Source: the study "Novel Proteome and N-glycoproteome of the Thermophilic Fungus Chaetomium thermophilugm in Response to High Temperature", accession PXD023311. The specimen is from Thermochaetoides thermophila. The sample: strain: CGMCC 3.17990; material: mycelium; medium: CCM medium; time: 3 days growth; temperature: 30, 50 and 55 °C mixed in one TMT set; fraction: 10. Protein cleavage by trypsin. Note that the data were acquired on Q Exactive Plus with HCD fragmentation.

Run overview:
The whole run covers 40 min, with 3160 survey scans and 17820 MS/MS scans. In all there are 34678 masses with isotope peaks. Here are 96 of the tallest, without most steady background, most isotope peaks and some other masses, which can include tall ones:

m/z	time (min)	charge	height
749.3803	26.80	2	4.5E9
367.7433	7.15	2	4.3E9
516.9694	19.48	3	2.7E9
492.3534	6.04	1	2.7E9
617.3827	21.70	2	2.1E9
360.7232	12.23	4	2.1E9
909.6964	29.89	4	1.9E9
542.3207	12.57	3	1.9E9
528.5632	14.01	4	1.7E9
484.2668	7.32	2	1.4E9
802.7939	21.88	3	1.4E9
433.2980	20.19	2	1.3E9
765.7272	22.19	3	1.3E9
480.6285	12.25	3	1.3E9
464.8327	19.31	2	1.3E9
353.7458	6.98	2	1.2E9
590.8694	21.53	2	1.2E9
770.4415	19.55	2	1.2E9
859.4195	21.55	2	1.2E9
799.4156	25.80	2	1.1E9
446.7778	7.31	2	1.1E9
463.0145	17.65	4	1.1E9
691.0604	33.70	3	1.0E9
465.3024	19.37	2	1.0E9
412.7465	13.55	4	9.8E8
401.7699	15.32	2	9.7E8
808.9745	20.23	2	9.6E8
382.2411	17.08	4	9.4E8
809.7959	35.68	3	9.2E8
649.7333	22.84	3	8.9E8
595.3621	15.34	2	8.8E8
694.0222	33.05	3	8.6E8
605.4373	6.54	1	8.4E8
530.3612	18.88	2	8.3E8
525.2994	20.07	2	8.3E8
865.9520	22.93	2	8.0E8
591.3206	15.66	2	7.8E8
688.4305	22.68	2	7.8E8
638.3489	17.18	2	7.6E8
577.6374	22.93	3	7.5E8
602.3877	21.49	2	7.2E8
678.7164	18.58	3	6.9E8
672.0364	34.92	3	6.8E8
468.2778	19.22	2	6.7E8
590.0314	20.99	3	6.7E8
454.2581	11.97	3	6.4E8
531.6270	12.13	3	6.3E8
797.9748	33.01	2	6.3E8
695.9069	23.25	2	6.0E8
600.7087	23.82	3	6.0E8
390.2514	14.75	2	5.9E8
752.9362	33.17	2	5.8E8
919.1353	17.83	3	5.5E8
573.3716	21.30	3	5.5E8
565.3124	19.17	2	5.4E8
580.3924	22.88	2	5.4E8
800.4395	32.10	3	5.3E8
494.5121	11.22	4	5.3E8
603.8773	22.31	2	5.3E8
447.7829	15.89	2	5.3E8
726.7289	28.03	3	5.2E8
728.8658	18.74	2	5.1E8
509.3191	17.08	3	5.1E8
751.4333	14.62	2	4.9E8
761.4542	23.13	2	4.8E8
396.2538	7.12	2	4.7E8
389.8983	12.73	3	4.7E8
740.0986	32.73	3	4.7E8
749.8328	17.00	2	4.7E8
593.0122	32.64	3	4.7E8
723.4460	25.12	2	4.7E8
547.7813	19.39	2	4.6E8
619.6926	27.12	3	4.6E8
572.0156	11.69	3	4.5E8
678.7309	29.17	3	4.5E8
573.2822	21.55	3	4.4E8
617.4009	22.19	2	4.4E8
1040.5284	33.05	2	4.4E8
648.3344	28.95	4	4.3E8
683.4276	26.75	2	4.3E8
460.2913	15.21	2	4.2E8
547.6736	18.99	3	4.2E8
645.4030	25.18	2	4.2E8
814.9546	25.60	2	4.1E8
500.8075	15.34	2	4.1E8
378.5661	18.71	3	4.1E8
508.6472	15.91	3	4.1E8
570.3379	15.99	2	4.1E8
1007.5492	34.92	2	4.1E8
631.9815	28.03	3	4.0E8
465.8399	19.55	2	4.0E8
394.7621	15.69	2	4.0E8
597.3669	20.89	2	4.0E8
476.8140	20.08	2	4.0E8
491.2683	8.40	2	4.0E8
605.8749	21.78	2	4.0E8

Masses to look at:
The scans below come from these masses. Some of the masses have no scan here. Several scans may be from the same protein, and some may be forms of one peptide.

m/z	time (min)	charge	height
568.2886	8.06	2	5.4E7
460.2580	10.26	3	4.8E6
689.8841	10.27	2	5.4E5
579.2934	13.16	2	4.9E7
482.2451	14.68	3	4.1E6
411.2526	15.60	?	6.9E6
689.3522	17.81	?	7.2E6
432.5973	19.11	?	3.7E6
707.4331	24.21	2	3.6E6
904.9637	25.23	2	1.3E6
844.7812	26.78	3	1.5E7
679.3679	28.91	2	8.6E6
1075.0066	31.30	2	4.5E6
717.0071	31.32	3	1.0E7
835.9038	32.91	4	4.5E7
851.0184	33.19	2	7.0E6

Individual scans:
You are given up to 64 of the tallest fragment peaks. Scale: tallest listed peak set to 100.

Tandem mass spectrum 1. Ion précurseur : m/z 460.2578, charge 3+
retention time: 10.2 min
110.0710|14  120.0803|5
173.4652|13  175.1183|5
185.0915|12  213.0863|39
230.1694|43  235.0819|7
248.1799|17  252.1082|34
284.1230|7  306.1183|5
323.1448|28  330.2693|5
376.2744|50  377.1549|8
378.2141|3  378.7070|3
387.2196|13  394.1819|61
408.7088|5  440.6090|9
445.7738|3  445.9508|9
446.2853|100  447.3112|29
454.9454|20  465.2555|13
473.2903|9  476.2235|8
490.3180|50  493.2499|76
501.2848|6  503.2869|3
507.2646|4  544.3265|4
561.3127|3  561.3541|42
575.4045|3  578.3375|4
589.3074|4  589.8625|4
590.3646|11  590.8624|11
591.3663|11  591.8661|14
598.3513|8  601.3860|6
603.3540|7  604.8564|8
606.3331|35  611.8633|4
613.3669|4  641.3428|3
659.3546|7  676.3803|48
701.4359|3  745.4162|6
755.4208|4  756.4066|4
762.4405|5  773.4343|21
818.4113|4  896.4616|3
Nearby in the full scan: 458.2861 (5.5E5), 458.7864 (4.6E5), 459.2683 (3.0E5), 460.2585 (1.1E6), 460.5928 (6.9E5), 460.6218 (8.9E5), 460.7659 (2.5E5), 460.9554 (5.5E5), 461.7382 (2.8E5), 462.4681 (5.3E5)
Annotated peaks:
110.0710	immonium H
185.0915	int PD-CO
213.0863	int PD
230.1694	intact tag
235.0819	b2-NH3
252.1082	b2
284.1230	int PDA
306.1183	b3-NH3
323.1448	b3
376.2744	y1
377.1549	b4-NH3
378.2141	y5-H2O²⁺
378.7070	y5-NH3²⁺
387.2196	y5²⁺
394.1819	b4
465.2555	a5
473.2903	y2-NH3
476.2235	b5-NH3
490.3180	y2
493.2499	b5
544.3265	y3-NH3
561.3541	y3
578.3375	a6
589.3074	b6-NH3
606.3331	b6
659.3546	y4-NH3
676.3803	y4
755.4208	y5-H2O
756.4066	y5-NH3
773.4343	y5
818.4113	b8
Possible sequences: {"NHAAVLPDANK[TMT6plex]": "99%"}

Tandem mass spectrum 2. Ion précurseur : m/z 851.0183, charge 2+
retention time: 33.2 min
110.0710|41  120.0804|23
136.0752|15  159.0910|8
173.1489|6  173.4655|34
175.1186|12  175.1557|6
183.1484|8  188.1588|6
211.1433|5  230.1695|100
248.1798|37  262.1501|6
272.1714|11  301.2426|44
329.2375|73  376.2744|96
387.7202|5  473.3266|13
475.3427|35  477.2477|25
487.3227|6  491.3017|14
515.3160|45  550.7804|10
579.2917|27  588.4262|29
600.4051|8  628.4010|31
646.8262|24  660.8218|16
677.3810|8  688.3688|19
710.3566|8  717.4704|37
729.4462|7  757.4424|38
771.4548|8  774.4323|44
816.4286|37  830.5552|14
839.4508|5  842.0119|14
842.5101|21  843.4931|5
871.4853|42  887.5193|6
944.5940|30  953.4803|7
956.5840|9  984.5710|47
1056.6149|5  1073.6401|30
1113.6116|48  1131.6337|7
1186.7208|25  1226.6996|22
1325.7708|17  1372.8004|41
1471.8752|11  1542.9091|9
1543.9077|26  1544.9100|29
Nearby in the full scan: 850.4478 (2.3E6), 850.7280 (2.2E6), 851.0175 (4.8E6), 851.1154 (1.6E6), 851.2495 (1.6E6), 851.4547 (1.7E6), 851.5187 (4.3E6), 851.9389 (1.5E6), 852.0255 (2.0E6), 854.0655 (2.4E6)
Annotated peaks:
159.0910	immonium W
230.1695	intact tag
301.2426	a1
329.2375	b1
376.2744	y1
475.3427	y2
487.3227	a2
515.3160	b2
588.4262	y3
600.4051	a3
628.4010	b3
717.4704	y4
729.4462	a4
757.4424	b4
830.5552	y5
842.0119	prec-H2O²⁺
842.5101	prec-NH3²⁺
843.4931	a5
871.4853	b5
944.5940	y6
984.5710	b6
1056.6149	y7-NH3
1073.6401	y7
1113.6116	b7
1186.7208	y8
1226.6996	b8
1325.7708	b9
1372.8004	y9
Possible sequences: {"[TMT6plex]-VWLENIEIVK[TMT6plex]": "99%"}
Probable second peptide in the scan: [TMT6plex]-ESLEQHFGYVFPLPWDK[TMT6plex], charge 3, m/z 850.78; its peaks: y2 491.3017, y3 677.3810, b4 688.3688, y4 774.4323, b5 816.4286, y5 887.5193, b6 953.4803, y7 1131.6337

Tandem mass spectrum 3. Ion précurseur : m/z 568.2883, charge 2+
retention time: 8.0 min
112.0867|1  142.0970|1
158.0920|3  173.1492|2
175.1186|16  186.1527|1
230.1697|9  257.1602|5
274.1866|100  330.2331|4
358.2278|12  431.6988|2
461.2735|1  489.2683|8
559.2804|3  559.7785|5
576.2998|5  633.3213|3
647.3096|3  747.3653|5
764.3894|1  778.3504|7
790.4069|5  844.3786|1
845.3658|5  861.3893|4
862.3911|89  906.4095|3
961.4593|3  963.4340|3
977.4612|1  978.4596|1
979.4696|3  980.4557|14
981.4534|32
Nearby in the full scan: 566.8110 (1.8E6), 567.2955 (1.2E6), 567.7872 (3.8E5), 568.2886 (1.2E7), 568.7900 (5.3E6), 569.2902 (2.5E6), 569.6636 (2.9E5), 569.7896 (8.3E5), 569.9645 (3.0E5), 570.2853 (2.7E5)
Annotated peaks:
112.0867	immonium R-NH3
158.0920	y1-NH3
175.1186	y1
230.1697	intact tag
257.1602	y2-NH3
274.1866	y2
330.2331	a1
358.2278	b1
461.2735	a2
489.2683	b2
559.2804	prec-H2O²⁺
559.7785	prec-NH3²⁺
576.2998	b3
633.3213	b4
647.3096	y6
747.3653	b5
778.3504	y7
844.3786	b6-H2O
845.3658	b6-NH3
862.3911	b6
961.4593	b7
Possible sequences: {"[TMT6plex]-QMSGNDVR": "99%"}

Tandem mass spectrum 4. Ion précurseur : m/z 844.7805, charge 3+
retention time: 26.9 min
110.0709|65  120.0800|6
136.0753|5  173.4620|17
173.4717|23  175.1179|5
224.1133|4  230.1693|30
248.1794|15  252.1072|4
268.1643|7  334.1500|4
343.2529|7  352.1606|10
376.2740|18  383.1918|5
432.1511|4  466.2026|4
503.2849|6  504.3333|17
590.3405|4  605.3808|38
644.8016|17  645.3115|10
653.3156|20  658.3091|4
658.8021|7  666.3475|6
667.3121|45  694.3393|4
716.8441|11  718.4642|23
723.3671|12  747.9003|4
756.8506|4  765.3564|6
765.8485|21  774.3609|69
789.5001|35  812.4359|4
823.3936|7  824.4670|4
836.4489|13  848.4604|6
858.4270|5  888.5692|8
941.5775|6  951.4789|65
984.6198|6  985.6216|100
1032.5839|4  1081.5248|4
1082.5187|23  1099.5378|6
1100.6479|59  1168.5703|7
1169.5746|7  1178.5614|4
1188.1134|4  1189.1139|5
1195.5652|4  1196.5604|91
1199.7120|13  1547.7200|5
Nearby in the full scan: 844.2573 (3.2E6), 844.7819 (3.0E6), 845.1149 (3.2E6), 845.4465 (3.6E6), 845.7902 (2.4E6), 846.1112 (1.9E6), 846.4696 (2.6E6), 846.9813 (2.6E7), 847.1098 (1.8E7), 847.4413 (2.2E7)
Annotated peaks:
110.0709	immonium H
136.0753	immonium Y
224.1133	int NH-CO
230.1693	intact tag
252.1072	int NH
268.1643	int PVA
343.2529	b1
352.1606	int HVD
376.2740	y1
383.1918	int DPVA
466.2026	int NHVD
503.2849	b2
504.3333	y2
605.3808	y3
658.3091	b9-H2O²⁺
658.8021	b9-NH3²⁺
666.3475	b3
667.3121	b9²⁺
716.8441	b10²⁺
718.4642	y4
723.3671	b4
765.3564	b11-H2O²⁺
765.8485	b11-NH3²⁺
774.3609	b11²⁺
789.5001	y5
836.4489	b5
888.5692	y6
951.4789	b6
985.6216	y7
1082.5187	b7
1100.6479	y8
1168.5703	a8
1169.5746	a8 isotope
1196.5604	b8
1199.7120	y9
1547.7200	b11
Possible sequences: {"[TMT6plex]-LC[Carbamidomethyl]YGLDMNHVDPVAITQK[TMT6plex]": "99%"}

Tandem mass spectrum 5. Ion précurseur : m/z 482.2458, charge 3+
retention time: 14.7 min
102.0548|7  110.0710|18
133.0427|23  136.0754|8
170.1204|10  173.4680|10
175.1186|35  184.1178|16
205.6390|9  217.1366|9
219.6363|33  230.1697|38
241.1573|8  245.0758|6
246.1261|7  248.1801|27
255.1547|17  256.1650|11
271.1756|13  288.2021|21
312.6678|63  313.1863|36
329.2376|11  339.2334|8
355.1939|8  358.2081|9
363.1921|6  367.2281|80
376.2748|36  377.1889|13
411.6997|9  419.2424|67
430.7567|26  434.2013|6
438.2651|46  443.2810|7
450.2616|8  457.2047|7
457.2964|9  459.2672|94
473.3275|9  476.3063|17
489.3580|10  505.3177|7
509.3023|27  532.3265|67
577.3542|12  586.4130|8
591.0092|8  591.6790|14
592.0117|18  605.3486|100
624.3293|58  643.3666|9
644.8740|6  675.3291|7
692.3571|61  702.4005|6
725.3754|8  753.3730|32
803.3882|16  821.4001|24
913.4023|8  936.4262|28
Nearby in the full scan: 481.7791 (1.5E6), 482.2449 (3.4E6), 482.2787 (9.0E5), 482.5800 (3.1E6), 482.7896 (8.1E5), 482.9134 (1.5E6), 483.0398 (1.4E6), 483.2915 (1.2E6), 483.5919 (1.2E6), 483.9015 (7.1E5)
Annotated peaks:
102.0548	immonium E
110.0710	immonium H
133.0427	immonium C(cam)
175.1186	y1
184.1178	b1²⁺
219.6363	b2²⁺
230.1697	intact tag
245.0758	int DE
255.1547	b3²⁺
271.1756	y2-NH3
288.2021	y2
312.6678	b4²⁺
339.2334	a1
367.2281	b1
377.1889	b5²⁺
419.2424	y3
438.2651	b2
457.2047	b6²⁺
509.3023	b3
532.3265	y4
624.3293	b4
675.3291	y5-NH3
692.3571	y5
725.3754	a5
753.3730	b5
803.3882	y6-H2O
821.4001	y6
913.4023	b6
936.4262	y7
Possible sequences: {"[TMT6plex]-HAADEC[Carbamidomethyl]LMLR": "99%"}

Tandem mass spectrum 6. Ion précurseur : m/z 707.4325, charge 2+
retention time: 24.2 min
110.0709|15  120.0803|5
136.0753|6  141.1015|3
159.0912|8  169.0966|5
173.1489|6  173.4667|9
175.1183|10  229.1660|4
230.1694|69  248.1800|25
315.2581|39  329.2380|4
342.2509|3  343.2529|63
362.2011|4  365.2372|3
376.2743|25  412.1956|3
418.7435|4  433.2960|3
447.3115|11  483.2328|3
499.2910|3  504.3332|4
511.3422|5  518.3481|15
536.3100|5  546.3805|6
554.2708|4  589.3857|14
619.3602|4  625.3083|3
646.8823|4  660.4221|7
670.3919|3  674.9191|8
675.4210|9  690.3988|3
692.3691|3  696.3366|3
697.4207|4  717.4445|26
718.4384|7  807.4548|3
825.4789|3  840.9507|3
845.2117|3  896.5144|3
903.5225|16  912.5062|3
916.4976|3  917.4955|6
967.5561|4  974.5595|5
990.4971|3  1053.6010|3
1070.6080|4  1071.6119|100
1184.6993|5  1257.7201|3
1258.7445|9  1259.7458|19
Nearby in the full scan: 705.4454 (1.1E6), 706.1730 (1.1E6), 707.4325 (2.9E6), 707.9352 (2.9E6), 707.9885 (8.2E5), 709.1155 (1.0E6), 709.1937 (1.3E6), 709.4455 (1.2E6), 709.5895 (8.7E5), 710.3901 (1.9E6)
Annotated peaks:
141.1015	int PA-CO
159.0912	immonium W
169.0966	int PA
230.1694	intact tag
315.2581	a1
343.2529	b1
376.2743	y1
412.1956	int PAWG
447.3115	y2
483.2328	int PAWGA
511.3422	b3
518.3481	y3
536.3100	y9²⁺
554.2708	int PAWGAA
589.3857	y4
660.4221	y5
697.4207	b4
717.4445	y6
825.4789	b6
896.5144	b7
903.5225	y7
967.5561	b8
974.5595	y8
1071.6119	y9
Possible sequences: {"[TMT6plex]-IPAWGAAAAK[TMT6plex]": "99%"}

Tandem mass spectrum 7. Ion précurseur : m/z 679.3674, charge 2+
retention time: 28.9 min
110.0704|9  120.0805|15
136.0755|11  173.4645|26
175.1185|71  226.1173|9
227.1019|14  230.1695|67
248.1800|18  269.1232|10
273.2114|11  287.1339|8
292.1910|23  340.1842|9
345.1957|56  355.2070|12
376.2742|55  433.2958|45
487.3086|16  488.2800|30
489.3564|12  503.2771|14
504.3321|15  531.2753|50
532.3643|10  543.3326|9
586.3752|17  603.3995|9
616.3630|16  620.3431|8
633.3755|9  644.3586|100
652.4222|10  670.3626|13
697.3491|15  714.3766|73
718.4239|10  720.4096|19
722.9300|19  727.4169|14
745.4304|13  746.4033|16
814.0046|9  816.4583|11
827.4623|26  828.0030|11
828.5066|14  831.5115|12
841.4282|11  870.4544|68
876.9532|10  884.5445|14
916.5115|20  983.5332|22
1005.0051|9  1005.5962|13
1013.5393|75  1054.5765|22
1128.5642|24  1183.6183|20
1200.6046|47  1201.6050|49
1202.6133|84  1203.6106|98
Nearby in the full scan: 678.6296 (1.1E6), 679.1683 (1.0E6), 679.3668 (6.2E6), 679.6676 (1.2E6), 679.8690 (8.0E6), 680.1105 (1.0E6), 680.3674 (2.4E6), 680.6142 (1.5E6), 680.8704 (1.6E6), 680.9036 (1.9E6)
Annotated peaks:
175.1185	y1
227.1019	int PE
230.1695	intact tag
287.1339	y2-NH3
340.1842	int LPE
345.1957	b1
488.2800	y4
503.2771	a2
531.2753	b2
616.3630	a3
644.3586	b3
670.3626	prec-H2O²⁺
697.3491	y6-NH3
714.3766	y6
827.4623	y7
870.4544	b5
983.5332	b6
1013.5393	y8
1054.5765	b7
1183.6183	b8
Possible sequences: {"[TMT6plex]-DWLPELAER": "99%"}
Probable second peptide in the scan: [TMT6plex]-GTVVC[Carbamidomethyl]IGLPANAYLK[TMT6plex], charge 3, m/z 678.73; its peaks: y1 376.2742, b3 487.3086, y2 489.3564, b4 586.3752, y3 652.4222, b5 746.4033, b7 916.5115, y7 1005.5962

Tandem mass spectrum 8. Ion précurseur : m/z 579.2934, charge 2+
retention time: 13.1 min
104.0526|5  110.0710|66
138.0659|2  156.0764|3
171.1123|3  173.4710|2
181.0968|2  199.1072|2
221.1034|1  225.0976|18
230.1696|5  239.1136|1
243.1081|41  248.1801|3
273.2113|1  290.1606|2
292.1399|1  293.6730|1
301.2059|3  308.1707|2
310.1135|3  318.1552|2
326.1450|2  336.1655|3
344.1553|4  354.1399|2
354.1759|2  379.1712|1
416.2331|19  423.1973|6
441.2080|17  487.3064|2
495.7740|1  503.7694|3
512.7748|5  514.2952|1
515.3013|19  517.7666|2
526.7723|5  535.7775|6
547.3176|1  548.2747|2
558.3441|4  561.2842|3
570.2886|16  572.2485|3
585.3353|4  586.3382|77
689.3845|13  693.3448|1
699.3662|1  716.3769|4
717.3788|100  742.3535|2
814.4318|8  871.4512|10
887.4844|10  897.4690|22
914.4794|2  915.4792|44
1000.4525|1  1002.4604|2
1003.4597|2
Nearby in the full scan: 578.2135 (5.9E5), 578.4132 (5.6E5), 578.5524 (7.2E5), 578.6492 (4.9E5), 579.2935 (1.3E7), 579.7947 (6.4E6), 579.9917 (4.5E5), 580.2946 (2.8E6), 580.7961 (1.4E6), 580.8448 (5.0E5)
Annotated peaks:
104.0526	immonium M
110.0710	immonium H
171.1123	int VA
181.0968	int PT-H2O
199.1072	int PT
221.1034	int TH-H2O
225.0976	y2-H2O
230.1696	intact tag
239.1136	int TH
243.1081	y2
273.2113	a1
301.2059	b1
318.1552	int PTH-H2O
326.1450	y3-H2O
336.1655	int PTH
344.1553	y3
416.2331	b2
423.1973	y4-H2O
441.2080	y4
487.3064	a3
515.3013	b3
517.7666	b8-H2O²⁺
526.7723	b8²⁺
558.3441	a4
570.2886	prec-H2O²⁺
572.2485	y5
586.3382	b4
689.3845	a5
699.3662	b5-H2O
717.3788	b5
742.3535	y7
814.4318	b6
887.4844	a7
897.4690	b7-H2O
915.4792	b7
Possible sequences: {"[TMT6plex]-ADVAMPTHS": "99%"}

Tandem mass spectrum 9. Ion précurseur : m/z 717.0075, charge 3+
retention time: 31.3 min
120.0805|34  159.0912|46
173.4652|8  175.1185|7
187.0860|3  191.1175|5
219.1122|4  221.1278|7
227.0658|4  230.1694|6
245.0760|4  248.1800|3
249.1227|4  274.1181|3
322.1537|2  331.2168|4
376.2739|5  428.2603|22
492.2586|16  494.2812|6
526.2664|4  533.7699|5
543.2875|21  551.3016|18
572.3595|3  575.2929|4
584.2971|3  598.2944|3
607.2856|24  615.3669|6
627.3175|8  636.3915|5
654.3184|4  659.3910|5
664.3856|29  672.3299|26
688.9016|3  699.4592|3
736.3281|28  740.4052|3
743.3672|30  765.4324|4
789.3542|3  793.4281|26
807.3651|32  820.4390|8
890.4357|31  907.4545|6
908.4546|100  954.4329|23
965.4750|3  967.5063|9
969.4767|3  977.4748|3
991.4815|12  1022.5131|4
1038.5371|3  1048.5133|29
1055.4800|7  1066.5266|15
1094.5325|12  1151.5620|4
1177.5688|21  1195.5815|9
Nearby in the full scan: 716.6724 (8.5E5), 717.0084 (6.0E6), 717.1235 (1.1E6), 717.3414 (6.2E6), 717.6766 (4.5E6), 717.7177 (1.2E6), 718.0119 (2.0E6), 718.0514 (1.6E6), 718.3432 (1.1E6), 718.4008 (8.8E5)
Annotated peaks:
120.0805	immonium F
159.0912	immonium W
175.1185	y1
191.1175	int FA-CO
219.1122	int FA
221.1278	int TF-CO
227.0658	int ED-H2O
230.1694	intact tag
245.0760	int ED
249.1227	int TF
322.1537	y2
331.2168	b1
428.2603	y4-CH4SO
492.2586	y4
494.2812	b2
543.2875	y5-CH4SO
551.3016	b3
607.2856	y5
636.3915	a4
664.3856	b4
672.3299	y6-CH4SO
736.3281	y6
743.3672	y7-CH4SO
765.4324	a5
789.3542	y7-H2O
793.4281	b5
807.3651	y7
890.4357	b6-H2O
908.4546	b6
954.4329	y8
991.4815	y9-CH4SO
1055.4800	y9
1094.5325	b7
1177.5688	b8-H2O
1195.5815	b8
Possible sequences: {"[TMT6plex]-TYGLEDWTFAEN[Deamidated]GLM[Oxidation]R": "99%"}

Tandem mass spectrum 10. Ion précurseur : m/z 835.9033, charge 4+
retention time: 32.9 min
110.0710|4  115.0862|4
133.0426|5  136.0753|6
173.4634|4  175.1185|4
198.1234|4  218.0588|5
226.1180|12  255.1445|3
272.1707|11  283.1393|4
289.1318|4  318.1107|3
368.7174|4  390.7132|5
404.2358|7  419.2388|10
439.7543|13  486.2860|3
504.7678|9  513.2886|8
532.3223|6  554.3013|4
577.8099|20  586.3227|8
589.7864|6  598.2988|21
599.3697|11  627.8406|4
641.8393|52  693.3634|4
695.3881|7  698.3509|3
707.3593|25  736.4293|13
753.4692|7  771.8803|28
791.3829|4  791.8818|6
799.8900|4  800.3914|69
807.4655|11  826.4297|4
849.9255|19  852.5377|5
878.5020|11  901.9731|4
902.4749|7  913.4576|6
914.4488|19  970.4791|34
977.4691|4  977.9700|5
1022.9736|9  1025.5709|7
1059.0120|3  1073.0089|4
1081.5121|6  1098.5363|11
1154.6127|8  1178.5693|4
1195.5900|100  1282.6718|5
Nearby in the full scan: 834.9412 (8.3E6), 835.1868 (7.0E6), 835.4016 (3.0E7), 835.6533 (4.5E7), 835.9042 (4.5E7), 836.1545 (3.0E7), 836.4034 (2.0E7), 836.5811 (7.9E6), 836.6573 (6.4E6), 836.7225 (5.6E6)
Annotated peaks: none made
Possible sequences: none found

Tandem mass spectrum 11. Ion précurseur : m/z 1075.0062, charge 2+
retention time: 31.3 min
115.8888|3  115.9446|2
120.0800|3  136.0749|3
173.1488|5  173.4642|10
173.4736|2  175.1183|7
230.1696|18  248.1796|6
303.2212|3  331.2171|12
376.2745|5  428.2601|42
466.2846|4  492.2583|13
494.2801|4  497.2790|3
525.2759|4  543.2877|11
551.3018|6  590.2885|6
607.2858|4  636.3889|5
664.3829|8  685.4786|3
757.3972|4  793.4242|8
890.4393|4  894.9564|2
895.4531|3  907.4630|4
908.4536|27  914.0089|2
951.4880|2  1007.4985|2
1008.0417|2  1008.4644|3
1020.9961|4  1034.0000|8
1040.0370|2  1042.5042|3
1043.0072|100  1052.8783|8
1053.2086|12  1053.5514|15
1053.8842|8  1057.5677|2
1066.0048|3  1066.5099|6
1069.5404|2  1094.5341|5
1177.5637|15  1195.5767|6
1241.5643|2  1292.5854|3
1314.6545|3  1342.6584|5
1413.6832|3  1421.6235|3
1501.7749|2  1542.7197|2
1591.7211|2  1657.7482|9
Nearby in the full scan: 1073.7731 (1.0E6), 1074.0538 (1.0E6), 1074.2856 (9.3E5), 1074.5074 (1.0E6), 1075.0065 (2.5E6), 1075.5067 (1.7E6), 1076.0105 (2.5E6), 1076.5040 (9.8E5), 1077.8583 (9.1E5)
The same neutral mass as scan 9, in a different charge state and at about the same time. Recurring here: scan 9's b4, b5, b6, b7, b8, y1, y4 and y5.
Annotated peaks:
120.0800	immonium F
136.0749	immonium Y
175.1183	y1
230.1696	intact tag
303.2212	a1
331.2171	b1
428.2601	y4-CH4SO
466.2846	a2
492.2583	y4
494.2801	b2
543.2877	y5-CH4SO
551.3018	b3
607.2858	y5
636.3889	a4
664.3829	b4
793.4242	b5
890.4393	b6-H2O
908.4536	b6
1043.0072	prec-CH4SO²⁺
1066.0048	prec-H2O²⁺
1066.5099	prec-H2O²⁺ isotope
1094.5341	b7
1177.5637	b8-H2O
1195.5767	b8
1241.5643	y10
1292.5854	y11-CH4SO
1314.6545	a9
1342.6584	b9
1413.6832	b10
1421.6235	y12-CH4SO
1542.7197	b11
1657.7482	b12
Possible sequences: {"[TMT6plex]-TYGLEDWTFAEN[Deamidated]GLM[Oxidation]R": "99%"}

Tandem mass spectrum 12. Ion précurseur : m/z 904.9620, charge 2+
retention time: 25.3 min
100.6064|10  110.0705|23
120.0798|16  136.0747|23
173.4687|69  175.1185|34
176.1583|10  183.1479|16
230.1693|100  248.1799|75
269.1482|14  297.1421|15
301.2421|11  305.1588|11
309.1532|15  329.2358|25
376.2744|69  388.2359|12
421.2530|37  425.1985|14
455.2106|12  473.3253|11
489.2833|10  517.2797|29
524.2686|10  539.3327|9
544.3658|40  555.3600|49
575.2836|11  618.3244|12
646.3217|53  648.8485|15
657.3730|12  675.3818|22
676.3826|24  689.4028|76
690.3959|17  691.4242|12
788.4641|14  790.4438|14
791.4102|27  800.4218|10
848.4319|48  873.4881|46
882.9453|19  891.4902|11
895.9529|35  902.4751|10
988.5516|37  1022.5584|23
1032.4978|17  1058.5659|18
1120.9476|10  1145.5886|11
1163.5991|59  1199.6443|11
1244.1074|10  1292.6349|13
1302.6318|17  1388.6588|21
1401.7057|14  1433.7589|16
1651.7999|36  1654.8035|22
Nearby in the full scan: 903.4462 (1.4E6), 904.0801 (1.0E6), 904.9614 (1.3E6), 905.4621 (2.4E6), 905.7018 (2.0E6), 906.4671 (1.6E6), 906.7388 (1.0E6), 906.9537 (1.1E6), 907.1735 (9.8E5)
Annotated peaks:
120.0798	immonium F
175.1185	y1
230.1693	intact tag
305.1588	y2-NH3
388.2359	b2
421.2530	y3
489.2833	a3
517.2797	b3
618.3244	a4
646.3217	b4
895.9529	prec-H2O²⁺
1032.4978	b8
1145.5886	b9
1163.5991	y10
1292.6349	y11
1388.6588	b11
Possible sequences: {"[TMT6plex]-GTEEPTSTLQDVFR": "99%"}

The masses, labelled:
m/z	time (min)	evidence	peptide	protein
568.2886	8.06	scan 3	[TMT6plex]-QMSGNDVR	DUF1348-domain-containing protein (G0S1P6)
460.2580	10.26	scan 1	NHAAVLPDANK[TMT6plex]	methylmalonate-semialdehyde dehydrogenase (CoA acylating) (G0SBH5)
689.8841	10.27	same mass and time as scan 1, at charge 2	NHAAVLPDANK[TMT6plex]	methylmalonate-semialdehyde dehydrogenase (CoA acylating) (G0SBH5)
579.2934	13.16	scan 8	[TMT6plex]-ADVAMPTHS	methylmalonate-semialdehyde dehydrogenase (CoA acylating) (G0SBH5)
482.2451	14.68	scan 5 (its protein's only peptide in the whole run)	[TMT6plex]-HAADEC[Carbamidomethyl]LMLR	Putative sequence-specific DNA binding protein (G0S429) (rests on one peptide)
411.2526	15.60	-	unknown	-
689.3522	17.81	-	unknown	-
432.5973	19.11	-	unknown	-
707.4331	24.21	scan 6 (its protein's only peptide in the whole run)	[TMT6plex]-IPAWGAAAAK[TMT6plex]	Major facilitator superfamily (MFS) profile domain-containing protein (G0RYV5) (rests on one peptide)
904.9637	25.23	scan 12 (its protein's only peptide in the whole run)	[TMT6plex]-GTEEPTSTLQDVFR	Zn(2)-C6 fungal-type domain-containing protein (G0S4G2) (rests on one peptide)
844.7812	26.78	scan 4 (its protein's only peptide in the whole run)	[TMT6plex]-LC[Carbamidomethyl]YGLDMNHVDPVAITQK[TMT6plex]	Ribonucleoside-diphosphate reductase (G0RYL1) (rests on one peptide)
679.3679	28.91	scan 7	[TMT6plex]-DWLPELAER	methylmalonate-semialdehyde dehydrogenase (CoA acylating) (G0SBH5)
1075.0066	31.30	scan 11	[TMT6plex]-TYGLEDWTFAEN[Deamidated]GLM[Oxidation]R	DUF1348-domain-containing protein (G0S1P6)
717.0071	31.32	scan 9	[TMT6plex]-TYGLEDWTFAEN[Deamidated]GLM[Oxidation]R	DUF1348-domain-containing protein (G0S1P6)
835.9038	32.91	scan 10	unknown	-
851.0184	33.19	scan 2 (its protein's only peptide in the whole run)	[TMT6plex]-VWLENIEIVK[TMT6plex]	Helicase-like protein (G0S184) (rests on one peptide)

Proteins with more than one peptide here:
- Scans 1, 7 and 8: 3 peptides of methylmalonate-semialdehyde dehydrogenase (CoA acylating) (CTHT_0053600, G0SBH5, Chaetomium thermophilum). These scans cover residues 341-351, 384-392 and 581-589 of its 589 residues.
- Scans 3, 9 and 11: 2 peptides of DUF1348-domain-containing protein (CTHT_0014350, G0S1P6, Chaetomium thermophilum). These scans cover residues 104-119 and 122-129 of its 153 residues.